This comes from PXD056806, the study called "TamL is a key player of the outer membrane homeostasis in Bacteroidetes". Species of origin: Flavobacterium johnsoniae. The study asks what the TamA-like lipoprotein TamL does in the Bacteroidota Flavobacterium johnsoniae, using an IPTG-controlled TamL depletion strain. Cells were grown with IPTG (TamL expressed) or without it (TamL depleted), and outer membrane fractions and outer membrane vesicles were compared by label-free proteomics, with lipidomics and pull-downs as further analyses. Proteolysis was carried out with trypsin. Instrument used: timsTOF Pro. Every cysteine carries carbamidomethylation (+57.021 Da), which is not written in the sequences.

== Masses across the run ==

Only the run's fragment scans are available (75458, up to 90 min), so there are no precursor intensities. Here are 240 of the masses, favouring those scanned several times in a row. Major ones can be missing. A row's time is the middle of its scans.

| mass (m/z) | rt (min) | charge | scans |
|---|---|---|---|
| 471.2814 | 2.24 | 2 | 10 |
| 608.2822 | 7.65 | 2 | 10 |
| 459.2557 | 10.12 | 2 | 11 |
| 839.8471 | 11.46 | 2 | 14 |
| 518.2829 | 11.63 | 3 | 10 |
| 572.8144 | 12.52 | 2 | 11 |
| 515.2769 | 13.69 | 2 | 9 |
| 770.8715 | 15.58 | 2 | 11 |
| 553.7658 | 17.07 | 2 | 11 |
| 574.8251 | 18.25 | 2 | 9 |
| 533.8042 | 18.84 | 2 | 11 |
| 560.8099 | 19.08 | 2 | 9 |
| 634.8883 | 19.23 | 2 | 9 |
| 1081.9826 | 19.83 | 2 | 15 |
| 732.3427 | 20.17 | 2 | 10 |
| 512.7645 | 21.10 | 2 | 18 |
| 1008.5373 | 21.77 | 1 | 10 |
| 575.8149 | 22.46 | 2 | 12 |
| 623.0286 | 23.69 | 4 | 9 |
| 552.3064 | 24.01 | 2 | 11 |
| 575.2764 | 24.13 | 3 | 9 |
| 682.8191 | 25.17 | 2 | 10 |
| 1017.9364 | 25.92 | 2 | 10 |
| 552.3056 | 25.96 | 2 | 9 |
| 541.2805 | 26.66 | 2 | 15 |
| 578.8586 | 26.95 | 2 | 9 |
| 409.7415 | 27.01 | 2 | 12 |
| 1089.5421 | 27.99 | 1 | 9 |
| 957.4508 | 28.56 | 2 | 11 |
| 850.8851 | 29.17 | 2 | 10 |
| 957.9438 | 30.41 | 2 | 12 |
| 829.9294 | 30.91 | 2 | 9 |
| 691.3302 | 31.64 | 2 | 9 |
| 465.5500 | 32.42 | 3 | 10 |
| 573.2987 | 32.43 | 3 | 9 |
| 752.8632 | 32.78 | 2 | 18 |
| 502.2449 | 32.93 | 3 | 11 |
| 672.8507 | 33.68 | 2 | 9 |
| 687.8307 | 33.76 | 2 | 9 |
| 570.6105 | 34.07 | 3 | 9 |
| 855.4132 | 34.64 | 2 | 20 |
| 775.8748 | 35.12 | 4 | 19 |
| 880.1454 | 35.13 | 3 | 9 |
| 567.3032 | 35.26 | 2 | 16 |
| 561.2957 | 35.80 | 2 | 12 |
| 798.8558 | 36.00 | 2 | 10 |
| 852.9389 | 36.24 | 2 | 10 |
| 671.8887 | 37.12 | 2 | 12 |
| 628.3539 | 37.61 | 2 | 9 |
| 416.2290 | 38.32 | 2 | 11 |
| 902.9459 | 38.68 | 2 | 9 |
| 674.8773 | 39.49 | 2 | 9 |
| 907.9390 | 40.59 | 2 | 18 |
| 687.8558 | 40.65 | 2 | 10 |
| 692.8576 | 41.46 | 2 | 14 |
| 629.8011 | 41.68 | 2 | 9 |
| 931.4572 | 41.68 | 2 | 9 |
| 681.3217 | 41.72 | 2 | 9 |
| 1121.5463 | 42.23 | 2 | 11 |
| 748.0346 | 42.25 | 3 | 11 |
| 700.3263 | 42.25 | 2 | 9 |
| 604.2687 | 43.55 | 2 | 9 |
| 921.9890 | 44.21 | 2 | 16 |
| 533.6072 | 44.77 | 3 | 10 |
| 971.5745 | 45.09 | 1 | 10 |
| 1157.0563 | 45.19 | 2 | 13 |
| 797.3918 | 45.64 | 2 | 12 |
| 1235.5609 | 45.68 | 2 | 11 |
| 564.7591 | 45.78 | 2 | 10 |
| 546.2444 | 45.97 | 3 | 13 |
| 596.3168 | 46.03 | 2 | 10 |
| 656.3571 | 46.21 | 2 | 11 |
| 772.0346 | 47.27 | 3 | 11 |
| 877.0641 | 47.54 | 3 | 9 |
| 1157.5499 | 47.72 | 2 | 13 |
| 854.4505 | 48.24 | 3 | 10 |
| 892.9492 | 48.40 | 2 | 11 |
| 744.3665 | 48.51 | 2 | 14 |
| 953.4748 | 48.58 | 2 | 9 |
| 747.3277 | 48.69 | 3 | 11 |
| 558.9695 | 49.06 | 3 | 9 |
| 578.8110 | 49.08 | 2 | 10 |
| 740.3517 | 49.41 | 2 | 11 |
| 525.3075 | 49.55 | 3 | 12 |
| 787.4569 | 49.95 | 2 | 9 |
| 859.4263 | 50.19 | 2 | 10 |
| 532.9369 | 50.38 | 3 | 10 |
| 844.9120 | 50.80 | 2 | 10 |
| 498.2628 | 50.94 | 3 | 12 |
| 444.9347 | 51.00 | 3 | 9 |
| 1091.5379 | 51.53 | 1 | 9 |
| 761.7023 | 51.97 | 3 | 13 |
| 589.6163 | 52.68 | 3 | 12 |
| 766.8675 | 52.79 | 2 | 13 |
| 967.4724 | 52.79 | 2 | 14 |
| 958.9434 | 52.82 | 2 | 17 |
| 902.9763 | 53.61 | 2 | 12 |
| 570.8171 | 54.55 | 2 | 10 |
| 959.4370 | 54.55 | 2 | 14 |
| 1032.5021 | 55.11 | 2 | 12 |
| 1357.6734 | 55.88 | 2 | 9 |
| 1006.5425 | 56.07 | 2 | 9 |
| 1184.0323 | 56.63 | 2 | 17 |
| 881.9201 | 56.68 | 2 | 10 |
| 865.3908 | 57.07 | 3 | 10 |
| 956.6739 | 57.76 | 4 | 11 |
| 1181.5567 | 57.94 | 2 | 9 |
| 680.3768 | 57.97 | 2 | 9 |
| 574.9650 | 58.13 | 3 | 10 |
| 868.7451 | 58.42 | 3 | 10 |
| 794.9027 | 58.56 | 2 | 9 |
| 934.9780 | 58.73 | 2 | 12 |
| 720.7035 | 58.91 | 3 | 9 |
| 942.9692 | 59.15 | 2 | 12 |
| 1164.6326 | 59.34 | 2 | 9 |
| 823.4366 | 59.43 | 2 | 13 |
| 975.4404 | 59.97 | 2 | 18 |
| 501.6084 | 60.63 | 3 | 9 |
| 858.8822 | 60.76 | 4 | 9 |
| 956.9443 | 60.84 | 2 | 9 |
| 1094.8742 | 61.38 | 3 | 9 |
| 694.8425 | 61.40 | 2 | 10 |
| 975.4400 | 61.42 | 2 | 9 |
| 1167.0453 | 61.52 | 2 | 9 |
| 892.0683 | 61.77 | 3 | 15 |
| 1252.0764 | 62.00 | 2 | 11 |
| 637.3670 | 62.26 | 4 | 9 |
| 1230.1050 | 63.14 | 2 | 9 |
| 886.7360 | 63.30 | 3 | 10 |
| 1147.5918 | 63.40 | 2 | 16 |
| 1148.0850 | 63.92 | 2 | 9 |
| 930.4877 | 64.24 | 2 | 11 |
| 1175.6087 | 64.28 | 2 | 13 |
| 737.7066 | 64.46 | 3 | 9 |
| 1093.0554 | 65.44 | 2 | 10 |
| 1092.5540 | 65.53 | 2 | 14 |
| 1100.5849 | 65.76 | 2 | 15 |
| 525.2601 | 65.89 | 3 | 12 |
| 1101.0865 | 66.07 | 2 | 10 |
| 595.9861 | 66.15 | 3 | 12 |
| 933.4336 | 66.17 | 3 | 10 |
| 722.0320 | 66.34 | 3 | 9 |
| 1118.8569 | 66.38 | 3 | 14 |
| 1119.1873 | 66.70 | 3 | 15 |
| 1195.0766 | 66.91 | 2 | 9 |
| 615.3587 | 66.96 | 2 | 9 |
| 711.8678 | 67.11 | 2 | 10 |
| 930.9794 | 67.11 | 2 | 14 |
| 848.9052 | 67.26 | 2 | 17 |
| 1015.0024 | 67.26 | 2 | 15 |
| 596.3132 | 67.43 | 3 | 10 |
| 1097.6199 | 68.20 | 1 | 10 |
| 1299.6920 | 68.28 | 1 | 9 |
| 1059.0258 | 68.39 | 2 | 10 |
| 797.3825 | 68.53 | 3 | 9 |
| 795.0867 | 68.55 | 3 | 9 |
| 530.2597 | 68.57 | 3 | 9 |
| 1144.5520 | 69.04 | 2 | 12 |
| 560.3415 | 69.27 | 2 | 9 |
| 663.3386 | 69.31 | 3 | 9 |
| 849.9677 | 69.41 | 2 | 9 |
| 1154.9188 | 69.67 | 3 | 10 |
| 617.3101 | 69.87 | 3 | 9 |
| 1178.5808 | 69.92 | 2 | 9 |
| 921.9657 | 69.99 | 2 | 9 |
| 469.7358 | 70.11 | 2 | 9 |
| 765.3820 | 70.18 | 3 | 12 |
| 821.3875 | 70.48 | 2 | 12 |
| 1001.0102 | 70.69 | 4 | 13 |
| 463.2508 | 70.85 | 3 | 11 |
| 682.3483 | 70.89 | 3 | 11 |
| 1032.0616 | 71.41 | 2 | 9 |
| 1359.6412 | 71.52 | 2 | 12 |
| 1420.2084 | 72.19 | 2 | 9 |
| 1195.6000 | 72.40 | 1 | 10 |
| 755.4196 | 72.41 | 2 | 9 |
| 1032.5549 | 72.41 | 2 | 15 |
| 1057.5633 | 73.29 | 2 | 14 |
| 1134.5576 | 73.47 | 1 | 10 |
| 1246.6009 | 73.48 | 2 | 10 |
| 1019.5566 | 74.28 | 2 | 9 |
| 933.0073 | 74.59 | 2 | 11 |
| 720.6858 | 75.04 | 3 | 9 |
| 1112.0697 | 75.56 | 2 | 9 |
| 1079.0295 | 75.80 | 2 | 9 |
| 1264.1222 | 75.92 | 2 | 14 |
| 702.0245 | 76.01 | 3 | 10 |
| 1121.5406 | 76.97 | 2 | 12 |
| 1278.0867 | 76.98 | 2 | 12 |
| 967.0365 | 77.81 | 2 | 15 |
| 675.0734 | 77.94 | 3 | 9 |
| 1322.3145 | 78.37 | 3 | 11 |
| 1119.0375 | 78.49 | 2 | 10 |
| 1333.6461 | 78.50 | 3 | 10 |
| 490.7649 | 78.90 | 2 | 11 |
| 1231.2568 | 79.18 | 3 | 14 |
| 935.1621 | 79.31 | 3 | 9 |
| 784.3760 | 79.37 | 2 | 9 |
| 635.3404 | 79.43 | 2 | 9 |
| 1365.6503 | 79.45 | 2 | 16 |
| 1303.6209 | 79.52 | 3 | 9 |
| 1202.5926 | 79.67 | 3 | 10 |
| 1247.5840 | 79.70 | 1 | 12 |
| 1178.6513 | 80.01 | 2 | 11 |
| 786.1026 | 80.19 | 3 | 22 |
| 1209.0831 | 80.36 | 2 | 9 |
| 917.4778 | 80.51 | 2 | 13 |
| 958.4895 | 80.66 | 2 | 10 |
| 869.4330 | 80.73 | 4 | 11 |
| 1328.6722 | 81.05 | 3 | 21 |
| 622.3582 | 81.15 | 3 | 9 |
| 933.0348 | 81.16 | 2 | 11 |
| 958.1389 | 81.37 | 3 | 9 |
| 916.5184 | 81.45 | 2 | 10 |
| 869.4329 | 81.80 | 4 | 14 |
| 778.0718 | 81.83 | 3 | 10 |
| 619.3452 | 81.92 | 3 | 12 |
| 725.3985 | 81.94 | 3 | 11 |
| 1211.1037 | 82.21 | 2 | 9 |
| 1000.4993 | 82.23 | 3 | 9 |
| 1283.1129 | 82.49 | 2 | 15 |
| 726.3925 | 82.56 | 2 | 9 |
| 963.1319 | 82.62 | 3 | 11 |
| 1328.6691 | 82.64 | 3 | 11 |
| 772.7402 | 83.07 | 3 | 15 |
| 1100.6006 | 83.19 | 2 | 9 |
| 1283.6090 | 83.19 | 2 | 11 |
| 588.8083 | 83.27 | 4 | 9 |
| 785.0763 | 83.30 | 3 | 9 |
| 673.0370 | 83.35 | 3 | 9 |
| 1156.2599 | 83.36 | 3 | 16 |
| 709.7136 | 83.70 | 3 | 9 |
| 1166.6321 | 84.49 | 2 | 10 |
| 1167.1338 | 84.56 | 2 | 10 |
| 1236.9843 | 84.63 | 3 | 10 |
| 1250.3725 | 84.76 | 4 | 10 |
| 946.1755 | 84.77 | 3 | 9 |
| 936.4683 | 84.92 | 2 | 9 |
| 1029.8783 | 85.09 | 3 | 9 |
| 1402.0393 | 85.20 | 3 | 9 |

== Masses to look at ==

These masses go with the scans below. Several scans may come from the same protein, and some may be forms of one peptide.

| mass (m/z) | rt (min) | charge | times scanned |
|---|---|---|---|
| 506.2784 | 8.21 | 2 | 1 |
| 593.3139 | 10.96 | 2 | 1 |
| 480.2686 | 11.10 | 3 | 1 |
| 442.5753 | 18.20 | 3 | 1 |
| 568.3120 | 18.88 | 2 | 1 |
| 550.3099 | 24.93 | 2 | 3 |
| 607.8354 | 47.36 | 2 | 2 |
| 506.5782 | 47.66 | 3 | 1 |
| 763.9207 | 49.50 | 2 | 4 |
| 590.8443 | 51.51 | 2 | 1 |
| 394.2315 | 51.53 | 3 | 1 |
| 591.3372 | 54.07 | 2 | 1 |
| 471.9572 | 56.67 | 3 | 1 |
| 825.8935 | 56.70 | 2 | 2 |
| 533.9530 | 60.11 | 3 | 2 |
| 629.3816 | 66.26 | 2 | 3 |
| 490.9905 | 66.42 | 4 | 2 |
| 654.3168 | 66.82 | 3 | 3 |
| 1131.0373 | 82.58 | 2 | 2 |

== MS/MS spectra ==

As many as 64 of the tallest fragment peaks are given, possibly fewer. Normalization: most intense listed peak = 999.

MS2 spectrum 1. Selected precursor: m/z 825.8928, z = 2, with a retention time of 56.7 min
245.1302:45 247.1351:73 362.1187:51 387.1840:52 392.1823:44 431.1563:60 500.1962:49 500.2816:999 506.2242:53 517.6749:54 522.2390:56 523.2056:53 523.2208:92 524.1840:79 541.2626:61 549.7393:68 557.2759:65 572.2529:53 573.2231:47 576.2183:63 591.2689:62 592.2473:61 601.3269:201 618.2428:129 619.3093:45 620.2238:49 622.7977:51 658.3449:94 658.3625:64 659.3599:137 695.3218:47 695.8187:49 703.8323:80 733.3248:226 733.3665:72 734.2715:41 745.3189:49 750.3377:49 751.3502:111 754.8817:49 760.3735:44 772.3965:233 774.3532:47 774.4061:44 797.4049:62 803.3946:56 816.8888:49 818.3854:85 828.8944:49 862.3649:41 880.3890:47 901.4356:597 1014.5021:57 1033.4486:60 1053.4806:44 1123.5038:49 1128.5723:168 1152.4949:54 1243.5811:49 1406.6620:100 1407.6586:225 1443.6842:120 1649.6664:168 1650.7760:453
Possible identities:
#1 MLYDNIENGTPIDR	99%
Protein: FAD dependent oxidoreductase (Fjoh_1858, A5FIT3)
Fragment assignments:
245.1302 → b2
392.1823 → internal LYD
500.2816 → y4
506.2242 → internal LYDN
523.2208 → b4
601.3269 → y5
658.3449 → y6
695.3218 → y12-NH3++
695.8187 → y12-NH3++ 13C
703.8323 → y12++
733.3248 → b6-NH3
750.3377 → b6
760.3735 → y13++
772.3965 → y7
816.8888 → p-H2O++
862.3649 → b7-NH3
901.4356 → y8
1014.5021 → y9
1033.4486 → b9-NH3
1128.5723 → y10
1243.5811 → y11
1406.6620 → y12
1650.7760 → p

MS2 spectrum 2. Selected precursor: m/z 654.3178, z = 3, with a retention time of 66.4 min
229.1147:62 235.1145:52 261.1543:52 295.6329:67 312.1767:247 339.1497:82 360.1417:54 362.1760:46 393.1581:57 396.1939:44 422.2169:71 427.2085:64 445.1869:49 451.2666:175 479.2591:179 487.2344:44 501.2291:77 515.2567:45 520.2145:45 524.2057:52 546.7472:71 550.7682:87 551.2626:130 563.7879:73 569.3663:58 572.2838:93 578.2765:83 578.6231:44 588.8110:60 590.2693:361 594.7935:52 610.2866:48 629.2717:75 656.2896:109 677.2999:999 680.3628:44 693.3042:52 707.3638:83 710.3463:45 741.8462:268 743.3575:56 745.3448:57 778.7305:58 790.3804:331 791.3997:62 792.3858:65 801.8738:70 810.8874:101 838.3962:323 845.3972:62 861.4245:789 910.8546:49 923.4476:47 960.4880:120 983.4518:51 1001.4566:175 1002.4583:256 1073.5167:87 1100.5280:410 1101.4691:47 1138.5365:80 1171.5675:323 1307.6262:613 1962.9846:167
Possible identities:
#1 VEIHPMMYVALSYDHR	99%
Protein: Dihydrolipoyllysine-residue succinyltransferase component of 2-oxoglutarate dehydrogenase complex (Fjoh_1255, A5FKI1)
Fragment assignments:
229.1147 → b2
295.6329 → y4++
312.1767 → y2
339.1497 → y5++
360.1417 → internal PMM
422.2169 → y7-H2O++
427.2085 → y3
451.2666 → a4
479.2591 → b4
501.2291 → b8++
550.7682 → b9++
578.2765 → y14+++
590.2693 → y4
677.2999 → y5
693.3042 → internal PMMYVA
707.3638 → b6
741.8462 → y12++
790.3804 → y6
801.8738 → y13-NH3++
838.3962 → b7
861.4245 → y7
960.4880 → y8
983.4518 → b8-H2O
1001.4566 → b8
1100.5280 → b9
1171.5675 → b10

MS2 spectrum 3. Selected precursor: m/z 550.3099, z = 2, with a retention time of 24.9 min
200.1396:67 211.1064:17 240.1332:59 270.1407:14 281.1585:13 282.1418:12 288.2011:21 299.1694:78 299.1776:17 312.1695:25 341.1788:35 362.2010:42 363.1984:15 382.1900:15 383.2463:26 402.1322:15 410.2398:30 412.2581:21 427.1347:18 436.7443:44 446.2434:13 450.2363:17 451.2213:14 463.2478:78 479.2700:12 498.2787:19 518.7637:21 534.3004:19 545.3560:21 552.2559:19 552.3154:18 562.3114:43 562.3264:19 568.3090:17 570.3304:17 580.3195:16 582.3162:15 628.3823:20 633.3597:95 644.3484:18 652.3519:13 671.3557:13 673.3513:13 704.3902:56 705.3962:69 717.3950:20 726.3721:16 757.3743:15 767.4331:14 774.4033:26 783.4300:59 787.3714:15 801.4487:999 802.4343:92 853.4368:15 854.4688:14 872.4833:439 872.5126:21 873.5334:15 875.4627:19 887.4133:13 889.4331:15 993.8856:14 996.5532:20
Possible identities:
#1 NIAPAAVTGTGK	99%
Protein: Dihydrolipoyllysine-residue succinyltransferase component of 2-oxoglutarate dehydrogenase complex (Fjoh_1255, A5FKI1)
Fragment assignments:
200.1396 → a2
211.1064 → b2-NH3
240.1332 → internal APA
281.1585 → b3-H2O
282.1418 → b3-NH3
299.1694 → b3
362.2010 → y4
436.7443 → y10++
450.2363 → b5-NH3
463.2478 → y5
562.3264 → y6
633.3597 → y7
704.3902 → y8
783.4300 → y9-H2O
801.4487 → y9
854.4688 → y10-H2O
872.4833 → y10

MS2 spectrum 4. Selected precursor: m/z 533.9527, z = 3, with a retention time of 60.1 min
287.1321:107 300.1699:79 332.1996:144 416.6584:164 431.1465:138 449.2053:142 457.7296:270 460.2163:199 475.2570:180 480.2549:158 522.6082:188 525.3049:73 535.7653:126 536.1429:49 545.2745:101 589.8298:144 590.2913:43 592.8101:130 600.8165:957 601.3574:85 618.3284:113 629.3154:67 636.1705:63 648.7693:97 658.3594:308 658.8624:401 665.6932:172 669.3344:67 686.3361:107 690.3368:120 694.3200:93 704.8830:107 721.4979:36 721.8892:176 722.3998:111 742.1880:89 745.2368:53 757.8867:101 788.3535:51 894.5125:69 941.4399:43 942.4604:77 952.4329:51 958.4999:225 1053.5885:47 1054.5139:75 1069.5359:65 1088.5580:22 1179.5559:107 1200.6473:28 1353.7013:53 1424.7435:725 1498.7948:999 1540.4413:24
Possible identities:
#1 TGQLLESYREYLK	90%
Protein: FAD dependent oxidoreductase (Fjoh_1858, A5FIT3)
Fragment assignments:
287.1321 → b3
535.7653 → y8-NH3++
600.8165 → y9++
958.4999 → y7
1069.5359 → y8-H2O
1424.7435 → y11-NH3
1498.7948 → y12

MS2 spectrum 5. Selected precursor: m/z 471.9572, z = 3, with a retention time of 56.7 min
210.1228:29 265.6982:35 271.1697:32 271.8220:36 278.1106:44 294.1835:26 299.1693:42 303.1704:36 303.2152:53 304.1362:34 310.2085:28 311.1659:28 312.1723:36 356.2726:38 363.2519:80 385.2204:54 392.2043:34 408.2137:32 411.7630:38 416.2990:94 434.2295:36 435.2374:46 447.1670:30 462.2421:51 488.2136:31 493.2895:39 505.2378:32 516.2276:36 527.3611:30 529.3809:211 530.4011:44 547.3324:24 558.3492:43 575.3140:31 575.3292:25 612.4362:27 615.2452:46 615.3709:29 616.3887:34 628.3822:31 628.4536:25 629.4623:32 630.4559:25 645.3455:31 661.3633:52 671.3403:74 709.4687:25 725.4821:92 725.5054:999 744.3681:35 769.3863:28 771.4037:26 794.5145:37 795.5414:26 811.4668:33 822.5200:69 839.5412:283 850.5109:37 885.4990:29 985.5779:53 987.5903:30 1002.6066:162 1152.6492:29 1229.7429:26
Possible identities:
#1 IAGGLYNPVILKR	99%
Protein: FAD dependent oxidoreductase (Fjoh_1858, A5FIT3)
Fragment assignments:
278.1106 → internal YN
299.1693 → b4
303.2152 → y2
363.2519 → y6++
411.7630 → y7-NH3++
416.2990 → y3
493.2895 → y8-NH3++
529.3809 → y4
558.3492 → y9++
575.3140 → b6
615.3709 → y11++
628.4536 → y5
671.3403 → b7-H2O
725.5054 → y6
769.3863 → b8-NH3
822.5200 → y7-NH3
839.5412 → y7
885.4990 → b9
985.5779 → y8-NH3
1002.6066 → y8
1229.7429 → y11

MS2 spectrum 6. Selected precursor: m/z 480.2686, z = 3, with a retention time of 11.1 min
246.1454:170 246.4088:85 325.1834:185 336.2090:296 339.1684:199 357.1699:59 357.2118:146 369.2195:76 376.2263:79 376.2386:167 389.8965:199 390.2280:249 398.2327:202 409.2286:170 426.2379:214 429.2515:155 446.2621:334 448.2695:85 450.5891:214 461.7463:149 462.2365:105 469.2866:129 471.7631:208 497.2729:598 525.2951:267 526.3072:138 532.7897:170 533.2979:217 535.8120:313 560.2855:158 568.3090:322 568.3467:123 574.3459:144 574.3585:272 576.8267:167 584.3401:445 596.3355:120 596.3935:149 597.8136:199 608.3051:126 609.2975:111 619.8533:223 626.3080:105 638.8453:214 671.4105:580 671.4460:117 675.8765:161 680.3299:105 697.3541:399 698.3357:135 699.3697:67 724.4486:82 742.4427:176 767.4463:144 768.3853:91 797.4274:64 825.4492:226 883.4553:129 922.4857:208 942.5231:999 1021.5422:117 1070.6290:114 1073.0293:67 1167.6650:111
Possible identities:
#1 AEAPKAEAPKAEVK	99%
Protein: Dihydrolipoyllysine-residue succinyltransferase component of 2-oxoglutarate dehydrogenase complex (Fjoh_1255, A5FKI1)
Fragment assignments:
336.2090 → y6++
357.2118 → y3-H2O
389.8965 → y11+++
390.2280 → y11+++ 13C
426.2379 → internal EAPK
446.2621 → y4
471.7631 → y9++
497.2729 → b5
532.7897 → b11++
535.8120 → y10++
568.3090 → b6
574.3585 → y5
584.3401 → y11++
619.8533 → y12++
671.4105 → y6
675.8765 → y13-NH3++
680.3299 → b7-NH3
697.3541 → b7
724.4486 → y7-H2O
742.4427 → y7
768.3853 → b8
942.5231 → y9
1070.6290 → y10
1167.6650 → y11

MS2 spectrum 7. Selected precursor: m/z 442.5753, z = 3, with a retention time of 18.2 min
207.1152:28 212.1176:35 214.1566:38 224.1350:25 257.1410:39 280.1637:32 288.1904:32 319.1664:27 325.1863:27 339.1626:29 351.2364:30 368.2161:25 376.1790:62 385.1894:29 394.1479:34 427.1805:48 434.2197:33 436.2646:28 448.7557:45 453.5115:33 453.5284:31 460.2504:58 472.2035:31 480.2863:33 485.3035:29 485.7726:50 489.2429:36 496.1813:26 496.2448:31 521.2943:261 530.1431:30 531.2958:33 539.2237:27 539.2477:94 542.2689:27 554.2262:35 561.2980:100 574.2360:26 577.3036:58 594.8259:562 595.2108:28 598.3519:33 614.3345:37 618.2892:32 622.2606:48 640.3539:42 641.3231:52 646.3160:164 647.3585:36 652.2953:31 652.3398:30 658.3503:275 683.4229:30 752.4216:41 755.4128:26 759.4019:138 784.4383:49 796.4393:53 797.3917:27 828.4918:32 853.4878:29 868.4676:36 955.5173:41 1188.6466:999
Possible identities:
#1 HFAGVRPTVADR	99%
Protein: FAD dependent oxidoreductase (Fjoh_1858, A5FIT3)
Fragment assignments:
257.1410 → a2
460.2504 → y4
485.7726 → y9++
521.2943 → y10++
561.2980 → y5
594.8259 → y11++
641.3231 → y6-NH3
658.3503 → y6
796.4393 → y7-H2O
1188.6466 → y11

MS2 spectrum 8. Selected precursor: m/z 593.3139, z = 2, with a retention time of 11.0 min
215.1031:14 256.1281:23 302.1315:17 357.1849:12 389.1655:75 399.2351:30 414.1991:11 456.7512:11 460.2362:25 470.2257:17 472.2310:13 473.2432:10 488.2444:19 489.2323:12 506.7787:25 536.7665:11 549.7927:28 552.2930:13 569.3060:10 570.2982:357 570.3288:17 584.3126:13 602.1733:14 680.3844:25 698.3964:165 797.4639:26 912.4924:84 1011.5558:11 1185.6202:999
Possible identities:
#1 SSVDVKPGSGPR	99%
Protein: 6-phosphogluconolactonase (Fjoh_2451, A5FH49)
Fragment assignments:
215.1031 → internal VD
256.1281 → b3-H2O
389.1655 → b4
399.2351 → y8++
456.7512 → y9++
470.2257 → b5-H2O
473.2432 → y5
488.2444 → b5
549.7927 → y11++
552.2930 → y6-H2O
570.2982 → y6
584.3126 → p-H2O++
680.3844 → y7-H2O
698.3964 → y7
797.4639 → y8
912.4924 → y9
1011.5558 → y10
1185.6202 → p

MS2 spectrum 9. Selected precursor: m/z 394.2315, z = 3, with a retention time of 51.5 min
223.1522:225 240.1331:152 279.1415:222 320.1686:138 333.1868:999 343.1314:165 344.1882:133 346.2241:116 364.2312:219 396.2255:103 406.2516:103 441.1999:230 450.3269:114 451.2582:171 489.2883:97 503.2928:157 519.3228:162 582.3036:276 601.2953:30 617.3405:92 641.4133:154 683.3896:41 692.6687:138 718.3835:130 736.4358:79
Possible identities:
#1 SIHLLNGLGTR	85%
#2 SLHILNGLGTR	5%
The sequence fits with Ile and with Leu.
Protein: FAD dependent oxidoreductase (Fjoh_1858, A5FIT3)
Fragment assignments (best match):
320.1686 → b3-H2O
333.1868 → y3
364.2312 → internal IHL
451.2582 → b4
503.2928 → y5
617.3405 → y6
718.3835 → b7-NH3

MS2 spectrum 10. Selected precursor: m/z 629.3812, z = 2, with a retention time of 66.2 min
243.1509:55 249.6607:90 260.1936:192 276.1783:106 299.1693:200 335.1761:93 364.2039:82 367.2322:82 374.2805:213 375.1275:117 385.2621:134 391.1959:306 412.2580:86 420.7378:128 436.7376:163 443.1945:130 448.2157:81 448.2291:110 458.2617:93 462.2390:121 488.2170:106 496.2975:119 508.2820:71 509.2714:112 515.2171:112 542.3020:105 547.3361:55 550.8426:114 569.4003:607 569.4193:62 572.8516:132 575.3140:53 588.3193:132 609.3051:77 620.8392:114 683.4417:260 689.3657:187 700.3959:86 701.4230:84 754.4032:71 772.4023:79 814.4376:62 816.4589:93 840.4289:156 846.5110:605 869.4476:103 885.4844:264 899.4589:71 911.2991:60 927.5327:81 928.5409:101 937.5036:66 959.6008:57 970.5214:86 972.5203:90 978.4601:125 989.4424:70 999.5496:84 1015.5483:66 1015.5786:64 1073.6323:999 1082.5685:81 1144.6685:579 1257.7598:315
Against scan 5, the neutral mass is about 156.10 Da lighter. The peaks in common include scan 5's b4, b6 and b9. Shifted by that mass: scan 5's y3 to 260.1936 (y2 here), y6 to 569.4003 (y5 here), y7 to 683.4417 (y6 here), y8 to 846.5110 (y7 here), y11 to 1073.6323 (y10 here).
Possible identities:
#1 IAGGLYNPVILK	99%
Protein: FAD dependent oxidoreductase (Fjoh_1858, A5FIT3)
Fragment assignments:
260.1936 → y2
299.1693 → b4
391.1959 → internal LYN
412.2580 → b5
448.2157 → internal GLYN
569.4003 → y5
575.3140 → b6
683.4417 → y6
689.3657 → b7
846.5110 → y7
885.4844 → b9
959.6008 → y8
1073.6323 → y10
1144.6685 → y11
1257.7598 → p

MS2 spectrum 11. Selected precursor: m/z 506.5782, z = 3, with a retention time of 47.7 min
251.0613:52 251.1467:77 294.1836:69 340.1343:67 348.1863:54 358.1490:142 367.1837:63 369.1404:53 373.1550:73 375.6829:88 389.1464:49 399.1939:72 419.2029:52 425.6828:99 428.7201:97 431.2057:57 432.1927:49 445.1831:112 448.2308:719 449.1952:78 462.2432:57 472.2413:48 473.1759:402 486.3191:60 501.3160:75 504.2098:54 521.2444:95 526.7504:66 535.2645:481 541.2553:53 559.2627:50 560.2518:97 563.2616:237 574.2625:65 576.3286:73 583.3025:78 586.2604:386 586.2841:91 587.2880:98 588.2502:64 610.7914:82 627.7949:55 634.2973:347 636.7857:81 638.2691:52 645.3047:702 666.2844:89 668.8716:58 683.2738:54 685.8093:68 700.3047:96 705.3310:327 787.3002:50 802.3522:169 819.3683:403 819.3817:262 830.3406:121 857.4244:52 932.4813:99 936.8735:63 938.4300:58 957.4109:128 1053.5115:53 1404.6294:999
Possible identities:
#1 LDGYHLNAADLCR	99%
Protein: Acyl-CoA synthetase (AMP-forming)/AMP-acid ligase II-like protein (Fjoh_4782, A5FAI7)
Fragment assignments:
358.1490 → internal GYH
389.1464 → internal DLC
431.2057 → y3-NH3
448.2308 → y3
449.1952 → b4
473.1759 → internal DGYH
526.7504 → b10-H2O++
535.2645 → y9++
563.2616 → y4
586.2604 → b5
634.2973 → y5
636.7857 → y11-NH3++
645.3047 → y11++
705.3310 → y6
802.3522 → y7-NH3
819.3817 → y7
938.4300 → b9-NH3
1404.6294 → y12

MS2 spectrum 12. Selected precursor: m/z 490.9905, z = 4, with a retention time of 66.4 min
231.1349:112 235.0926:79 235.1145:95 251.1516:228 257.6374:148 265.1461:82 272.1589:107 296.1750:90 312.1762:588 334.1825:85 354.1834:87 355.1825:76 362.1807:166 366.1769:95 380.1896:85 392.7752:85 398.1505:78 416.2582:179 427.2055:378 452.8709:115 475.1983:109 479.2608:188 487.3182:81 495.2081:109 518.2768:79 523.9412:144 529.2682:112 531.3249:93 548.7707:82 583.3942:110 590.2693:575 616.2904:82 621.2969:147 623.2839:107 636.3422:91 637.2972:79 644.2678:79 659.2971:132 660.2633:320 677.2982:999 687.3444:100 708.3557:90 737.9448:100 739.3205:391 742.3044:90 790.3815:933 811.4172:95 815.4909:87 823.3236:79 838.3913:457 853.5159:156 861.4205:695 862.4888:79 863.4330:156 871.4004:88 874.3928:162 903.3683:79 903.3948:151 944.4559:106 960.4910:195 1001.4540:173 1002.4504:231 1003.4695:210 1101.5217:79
The same neutral mass as scan 2, in a different charge state and at about the same time. The peaks in common include scan 2's b8, y2, y3, y4, y5, y6, y7 and y8.
Possible identities:
#1 VEIHPMMYVALSYDHR	99%
Protein: Dihydrolipoyllysine-residue succinyltransferase component of 2-oxoglutarate dehydrogenase complex (Fjoh_1255, A5FKI1)
Fragment assignments:
251.1516 → internal IH
272.1589 → internal ALS
312.1762 → y2
354.1834 → b6++
362.1807 → internal EIH-H2O
380.1896 → internal EIH
427.2055 → y3
479.2608 → b4
590.2693 → y4
621.2969 → y15+++
659.2971 → y5-H2O
660.2633 → y5-NH3
677.2982 → y5
790.3815 → y6
838.3913 → b7
861.4205 → y7
960.4910 → y8
1001.4540 → b8

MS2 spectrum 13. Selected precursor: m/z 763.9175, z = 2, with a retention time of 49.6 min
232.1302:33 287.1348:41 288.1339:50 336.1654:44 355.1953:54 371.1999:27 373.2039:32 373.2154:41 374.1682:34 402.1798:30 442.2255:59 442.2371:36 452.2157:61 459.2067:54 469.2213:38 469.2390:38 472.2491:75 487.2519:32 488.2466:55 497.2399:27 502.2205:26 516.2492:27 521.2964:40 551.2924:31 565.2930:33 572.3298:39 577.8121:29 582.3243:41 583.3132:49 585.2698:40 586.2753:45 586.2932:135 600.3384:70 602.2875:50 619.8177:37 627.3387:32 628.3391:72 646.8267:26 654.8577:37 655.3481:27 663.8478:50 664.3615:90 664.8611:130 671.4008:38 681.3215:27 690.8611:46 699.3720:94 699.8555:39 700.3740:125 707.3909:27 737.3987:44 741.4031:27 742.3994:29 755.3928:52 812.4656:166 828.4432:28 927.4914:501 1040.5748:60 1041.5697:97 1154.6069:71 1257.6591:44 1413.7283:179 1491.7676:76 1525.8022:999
Possible identities:
#1 ISATNIDLINTSHK	99%
Protein: Methyltransferase FkbM family (Fjoh_0324, A5FN58)
Fragment assignments:
287.1348 → internal ATN
355.1953 → b4-H2O
371.1999 → y3
373.2039 → b4
374.1682 → internal SATN
469.2390 → b5-H2O
472.2491 → y4
487.2519 → b5
577.8121 → y10++
582.3243 → b6-H2O
583.3132 → b6-NH3
586.2932 → y5
600.3384 → b6
619.8177 → y11-NH3++
628.3391 → y11++
654.8577 → y12-H2O++
655.3481 → y12-NH3++
663.8478 → y12++
690.8611 → b13++
699.3720 → y6
755.3928 → p-NH3++
812.4656 → y7
828.4432 → b8
927.4914 → y8
1040.5748 → y9
1154.6069 → y10
1413.7283 → y13

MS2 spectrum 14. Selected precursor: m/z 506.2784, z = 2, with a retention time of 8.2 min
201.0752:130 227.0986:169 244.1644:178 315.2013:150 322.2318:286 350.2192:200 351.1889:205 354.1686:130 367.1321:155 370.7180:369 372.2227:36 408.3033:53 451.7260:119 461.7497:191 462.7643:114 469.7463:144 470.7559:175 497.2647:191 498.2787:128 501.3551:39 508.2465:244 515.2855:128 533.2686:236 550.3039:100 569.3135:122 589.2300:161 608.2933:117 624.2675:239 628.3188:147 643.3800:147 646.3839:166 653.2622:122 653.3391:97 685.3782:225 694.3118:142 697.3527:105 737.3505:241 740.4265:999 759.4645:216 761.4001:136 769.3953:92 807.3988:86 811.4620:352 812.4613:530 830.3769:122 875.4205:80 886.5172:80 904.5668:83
Against scan 6, the neutral mass is about 427.24 Da lighter. Recurring here: scan 6's b5 and b7. Shifted by that mass: scan 6's y6 to 244.1644 (y2 here), y7 to 315.2013 (y3 here), y9 to 515.2855 (y5 here), y10 to 643.3800 (y6 here), y11 to 740.4265 (y7 here).
Possible identities:
#1 AEAPKAEAPK	99%
Protein: Dihydrolipoyllysine-residue succinyltransferase component of 2-oxoglutarate dehydrogenase complex (Fjoh_1255, A5FKI1)
Fragment assignments:
244.1644 → y2
315.2013 → y3
370.7180 → y7++
461.7497 → y9-H2O++
470.7559 → y9++
497.2647 → b5
515.2855 → y5
550.3039 → b6-H2O
643.3800 → y6
697.3527 → b7
740.4265 → y7
811.4620 → y8

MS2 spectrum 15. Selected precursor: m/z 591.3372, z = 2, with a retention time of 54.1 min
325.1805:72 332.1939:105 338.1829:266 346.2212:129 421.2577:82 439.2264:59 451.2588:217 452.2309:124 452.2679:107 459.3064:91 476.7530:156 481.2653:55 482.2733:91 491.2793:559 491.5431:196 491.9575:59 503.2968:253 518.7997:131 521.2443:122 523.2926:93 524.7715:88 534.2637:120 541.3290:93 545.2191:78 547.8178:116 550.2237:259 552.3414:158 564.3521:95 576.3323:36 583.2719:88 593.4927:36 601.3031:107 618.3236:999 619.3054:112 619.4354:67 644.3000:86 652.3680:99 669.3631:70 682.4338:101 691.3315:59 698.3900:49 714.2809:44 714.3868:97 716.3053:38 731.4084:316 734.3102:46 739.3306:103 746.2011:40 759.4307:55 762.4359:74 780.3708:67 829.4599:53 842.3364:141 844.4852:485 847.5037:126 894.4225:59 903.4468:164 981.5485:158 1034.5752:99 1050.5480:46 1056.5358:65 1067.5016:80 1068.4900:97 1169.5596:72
Against scan 9, the neutral mass is about 0.99 Da heavier. Shared peaks include scan 9's b4 and y5. Shifted by that mass: that scan's y6 to 618.3236.
Possible identities:
#1 SIHLLN(+0.98)GLGTR	95%
Protein: FAD dependent oxidoreductase (Fjoh_1858, A5FIT3)
Fragment assignments:
338.1829 → b3
451.2588 → b4
482.2733 → y9-H2O++
491.2793 → y9++
503.2968 → y5
547.8178 → y10++
564.3521 → b5
601.3031 → y6-NH3
618.3236 → y6
714.3868 → y7-NH3
731.4084 → y7
844.4852 → y8
981.5485 → y9

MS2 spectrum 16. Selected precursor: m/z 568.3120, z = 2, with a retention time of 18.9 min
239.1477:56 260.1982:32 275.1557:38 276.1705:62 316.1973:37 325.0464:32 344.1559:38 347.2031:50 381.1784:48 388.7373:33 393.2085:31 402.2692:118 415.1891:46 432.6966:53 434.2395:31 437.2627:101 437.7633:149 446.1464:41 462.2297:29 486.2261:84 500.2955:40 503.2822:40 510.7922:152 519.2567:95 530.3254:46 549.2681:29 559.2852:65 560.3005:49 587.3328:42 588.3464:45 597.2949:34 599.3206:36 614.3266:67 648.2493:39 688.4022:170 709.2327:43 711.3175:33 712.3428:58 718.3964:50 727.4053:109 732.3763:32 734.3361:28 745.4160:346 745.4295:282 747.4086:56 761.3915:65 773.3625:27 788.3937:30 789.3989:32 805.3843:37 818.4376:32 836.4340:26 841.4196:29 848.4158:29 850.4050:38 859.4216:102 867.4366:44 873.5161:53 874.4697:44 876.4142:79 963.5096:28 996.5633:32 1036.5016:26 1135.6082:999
Possible identities:
#1 DFKGGTGAAAIK	99%
Protein: 6-phosphogluconolactonase (Fjoh_2451, A5FH49)
Fragment assignments:
260.1982 → y2
316.1973 → y7++
402.2692 → y4
437.2627 → y10++
510.7922 → y11++
530.3254 → y6
688.4022 → y8
727.4053 → y9-H2O
734.3361 → b8
745.4160 → y9
805.3843 → b9
873.5161 → y10
876.4142 → b10
1135.6082 → p
Another precursor seems to contribute: YIAGTAPDATR, charge 2, m/z 568.29; its peaks: y3 347.2031, y4 462.2297, y5 559.2852, y8 788.3937, y9 859.4216

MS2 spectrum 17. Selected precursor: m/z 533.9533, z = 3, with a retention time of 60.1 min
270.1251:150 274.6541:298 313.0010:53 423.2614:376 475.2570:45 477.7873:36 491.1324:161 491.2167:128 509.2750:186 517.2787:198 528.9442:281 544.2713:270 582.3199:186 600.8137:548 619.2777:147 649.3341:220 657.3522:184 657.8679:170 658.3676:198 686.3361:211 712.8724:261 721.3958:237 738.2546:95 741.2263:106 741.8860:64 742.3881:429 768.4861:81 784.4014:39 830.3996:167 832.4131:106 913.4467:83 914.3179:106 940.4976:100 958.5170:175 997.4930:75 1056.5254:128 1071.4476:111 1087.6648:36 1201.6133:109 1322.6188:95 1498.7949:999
Same precursor as scan 4 and at about the same time. The peaks in common include that scan's y7, y9++ and y12.
Possible identities:
#1 TGQLLESYREYLK	99%
Protein: FAD dependent oxidoreductase (Fjoh_1858, A5FIT3)
Fragment assignments:
423.2614 → y3
544.2713 → y8++
600.8137 → y9++
657.3522 → y10++
712.8724 → y11-NH3++
721.3958 → y11++
940.4976 → y7-H2O
958.5170 → y7
1322.6188 → b11-H2O
1498.7949 → y12

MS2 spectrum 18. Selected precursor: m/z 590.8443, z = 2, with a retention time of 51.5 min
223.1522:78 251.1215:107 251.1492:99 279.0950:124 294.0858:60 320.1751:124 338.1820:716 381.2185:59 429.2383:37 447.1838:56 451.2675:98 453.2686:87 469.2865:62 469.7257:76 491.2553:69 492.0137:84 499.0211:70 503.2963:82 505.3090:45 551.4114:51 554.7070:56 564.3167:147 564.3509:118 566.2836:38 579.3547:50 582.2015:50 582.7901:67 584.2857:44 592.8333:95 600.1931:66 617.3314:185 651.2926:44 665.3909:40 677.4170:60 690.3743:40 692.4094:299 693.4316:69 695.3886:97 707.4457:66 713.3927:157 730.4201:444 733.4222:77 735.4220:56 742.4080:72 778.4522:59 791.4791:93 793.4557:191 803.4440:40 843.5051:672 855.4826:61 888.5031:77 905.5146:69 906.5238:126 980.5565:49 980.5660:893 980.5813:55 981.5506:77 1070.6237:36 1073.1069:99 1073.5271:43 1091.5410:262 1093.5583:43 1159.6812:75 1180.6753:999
The same neutral mass as scan 9, at another charge and at about the same time. Shared peaks include scan 9's b4, y5 and y6.
Possible identities:
#1 SIHLLNGLGTR	90%
#2 SLHILNGLGTR	5%
The sequence fits with Ile and with Leu.
Protein: FAD dependent oxidoreductase (Fjoh_1858, A5FIT3)
Fragment assignments (best match):
251.1492 → internal IH
320.1751 → b3-H2O
338.1820 → b3
451.2675 → b4
453.2686 → b9++
503.2963 → y5
564.3509 → b5
617.3314 → y6
713.3927 → y7-NH3
730.4201 → y7
735.4220 → b7
843.5051 → y8
888.5031 → b9-NH3
905.5146 → b9
980.5660 → y9
1180.6753 → p

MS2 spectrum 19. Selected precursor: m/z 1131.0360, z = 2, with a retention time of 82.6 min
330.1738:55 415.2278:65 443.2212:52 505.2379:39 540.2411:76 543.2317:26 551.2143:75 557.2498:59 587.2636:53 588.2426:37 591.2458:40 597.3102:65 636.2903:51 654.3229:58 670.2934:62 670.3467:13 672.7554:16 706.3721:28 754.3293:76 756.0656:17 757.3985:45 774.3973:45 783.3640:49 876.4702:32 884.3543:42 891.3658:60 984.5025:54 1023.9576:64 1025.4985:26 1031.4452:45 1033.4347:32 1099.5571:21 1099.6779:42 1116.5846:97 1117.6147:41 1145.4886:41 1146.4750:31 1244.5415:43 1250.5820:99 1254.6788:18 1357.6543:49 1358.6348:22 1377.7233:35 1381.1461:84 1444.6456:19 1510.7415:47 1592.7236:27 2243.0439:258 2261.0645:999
Possible identities:
#1 TLNNNLFSLVNFMDENGYR	90%
Protein: Methyltransferase FkbM family (Fjoh_0324, A5FN58)
Fragment assignments:
415.2278 → a4
443.2212 → b4
540.2411 → b5-NH3
670.3467 → b6
884.3543 → y7
1023.9576 → y17++
1031.4452 → y8
1099.5571 → b10-NH3
1116.5846 → b10
1145.4886 → y9
1244.5415 → y10
1377.7233 → b12
1444.6456 → y12
2261.0645 → p

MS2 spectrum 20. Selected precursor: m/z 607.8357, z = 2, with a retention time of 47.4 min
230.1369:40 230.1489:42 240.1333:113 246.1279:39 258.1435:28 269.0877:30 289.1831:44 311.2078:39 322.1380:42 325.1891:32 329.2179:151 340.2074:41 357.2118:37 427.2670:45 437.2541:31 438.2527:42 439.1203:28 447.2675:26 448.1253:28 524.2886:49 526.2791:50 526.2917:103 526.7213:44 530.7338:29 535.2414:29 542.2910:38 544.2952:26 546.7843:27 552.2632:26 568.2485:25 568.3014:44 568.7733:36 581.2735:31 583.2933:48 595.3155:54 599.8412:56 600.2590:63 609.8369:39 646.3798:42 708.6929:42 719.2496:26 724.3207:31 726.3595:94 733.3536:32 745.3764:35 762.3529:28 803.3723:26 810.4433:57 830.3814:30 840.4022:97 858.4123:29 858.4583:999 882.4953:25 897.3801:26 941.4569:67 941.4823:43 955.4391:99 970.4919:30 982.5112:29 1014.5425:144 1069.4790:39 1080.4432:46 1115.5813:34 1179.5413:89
Possible identities:
#1 VTGVPDTVLGEK	99%
Protein: Acyl-CoA synthetase (AMP-forming)/AMP-acid ligase II-like protein (Fjoh_4782, A5FAI7)
Fragment assignments:
230.1489 → a3
240.1333 → b3-H2O
258.1435 → b3
329.2179 → a4
357.2118 → b4
646.3798 → y6
858.4583 → y8
882.4953 → b9
1014.5425 → y10
1115.5813 → y11

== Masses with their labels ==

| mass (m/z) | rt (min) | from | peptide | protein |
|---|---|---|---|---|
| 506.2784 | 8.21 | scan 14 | AEAPKAEAPK | Dihydrolipoyllysine-residue succinyltransferase component of 2-oxoglutarate dehydrogenase complex (A5FKI1) |
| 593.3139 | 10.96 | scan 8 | SSVDVKPGSGPR | 6-phosphogluconolactonase (A5FH49) |
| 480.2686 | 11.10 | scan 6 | AEAPKAEAPKAEVK | Dihydrolipoyllysine-residue succinyltransferase component of 2-oxoglutarate dehydrogenase complex (A5FKI1) |
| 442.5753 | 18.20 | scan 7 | HFAGVRPTVADR | FAD dependent oxidoreductase (A5FIT3) |
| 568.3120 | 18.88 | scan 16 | DFKGGTGAAAIK | 6-phosphogluconolactonase (A5FH49) |
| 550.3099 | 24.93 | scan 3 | NIAPAAVTGTGK | Dihydrolipoyllysine-residue succinyltransferase component of 2-oxoglutarate dehydrogenase complex (A5FKI1) |
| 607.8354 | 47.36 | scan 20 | VTGVPDTVLGEK | Acyl-CoA synthetase (AMP-forming)/AMP-acid ligase II-like protein (A5FAI7) |
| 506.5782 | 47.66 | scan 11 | LDGYHLNAADLCR | Acyl-CoA synthetase (AMP-forming)/AMP-acid ligase II-like protein (A5FAI7) |
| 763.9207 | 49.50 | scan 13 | ISATNIDLINTSHK | Methyltransferase FkbM family (A5FN58) |
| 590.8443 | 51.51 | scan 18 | SIHLLNGLGTR | FAD dependent oxidoreductase (A5FIT3) |
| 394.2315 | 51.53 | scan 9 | SIHLLNGLGTR | FAD dependent oxidoreductase (A5FIT3) |
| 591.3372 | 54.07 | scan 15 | SIHLLN(+0.98)GLGTR | FAD dependent oxidoreductase (A5FIT3) |
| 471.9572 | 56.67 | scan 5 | IAGGLYNPVILKR | FAD dependent oxidoreductase (A5FIT3) |
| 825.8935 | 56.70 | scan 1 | MLYDNIENGTPIDR | FAD dependent oxidoreductase (A5FIT3) |
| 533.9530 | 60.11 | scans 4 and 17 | TGQLLESYREYLK | FAD dependent oxidoreductase (A5FIT3) |
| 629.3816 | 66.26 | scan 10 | IAGGLYNPVILK | FAD dependent oxidoreductase (A5FIT3) |
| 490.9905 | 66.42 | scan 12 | VEIHPMMYVALSYDHR | Dihydrolipoyllysine-residue succinyltransferase component of 2-oxoglutarate dehydrogenase complex (A5FKI1) |
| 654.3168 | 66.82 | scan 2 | VEIHPMMYVALSYDHR | Dihydrolipoyllysine-residue succinyltransferase component of 2-oxoglutarate dehydrogenase complex (A5FKI1) |
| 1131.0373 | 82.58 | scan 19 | TLNNNLFSLVNFMDENGYR | Methyltransferase FkbM family (A5FN58) |

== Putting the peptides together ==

- Scans 1, 4, 5, 7, 9, 10, 15, 17 and 18: 6 peptides of FAD dependent oxidoreductase (Fjoh_1858, A5FIT3). These scans cover residues 40-52, 142-154, 280-291, 303-313 and 324-337 of its 357 residues.
- Scans 2, 3, 6, 12 and 14: 4 peptides of Dihydrolipoyllysine-residue succinyltransferase component of 2-oxoglutarate dehydrogenase complex (Fjoh_1255, A5FKI1). These scans cover residues 92-110, 140-151 and 364-379 of its 415 residues.
- Scans 8 and 16: 2 peptides of 6-phosphogluconolactonase (Fjoh_2451, A5FH49). These scans cover residues 207-218 and 262-273 of its 370 residues.
- Scans 11 and 20: 2 peptides of Acyl-CoA synthetase (AMP-forming)/AMP-acid ligase II-like protein (Fjoh_4782, A5FAI7). These scans cover residues 15-27 and 286-297 of its 348 residues.
- Scans 13 and 19: 2 peptides of Methyltransferase FkbM family (Fjoh_0324, A5FN58). These scans cover residues 23-36 and 202-220 of its 256 residues.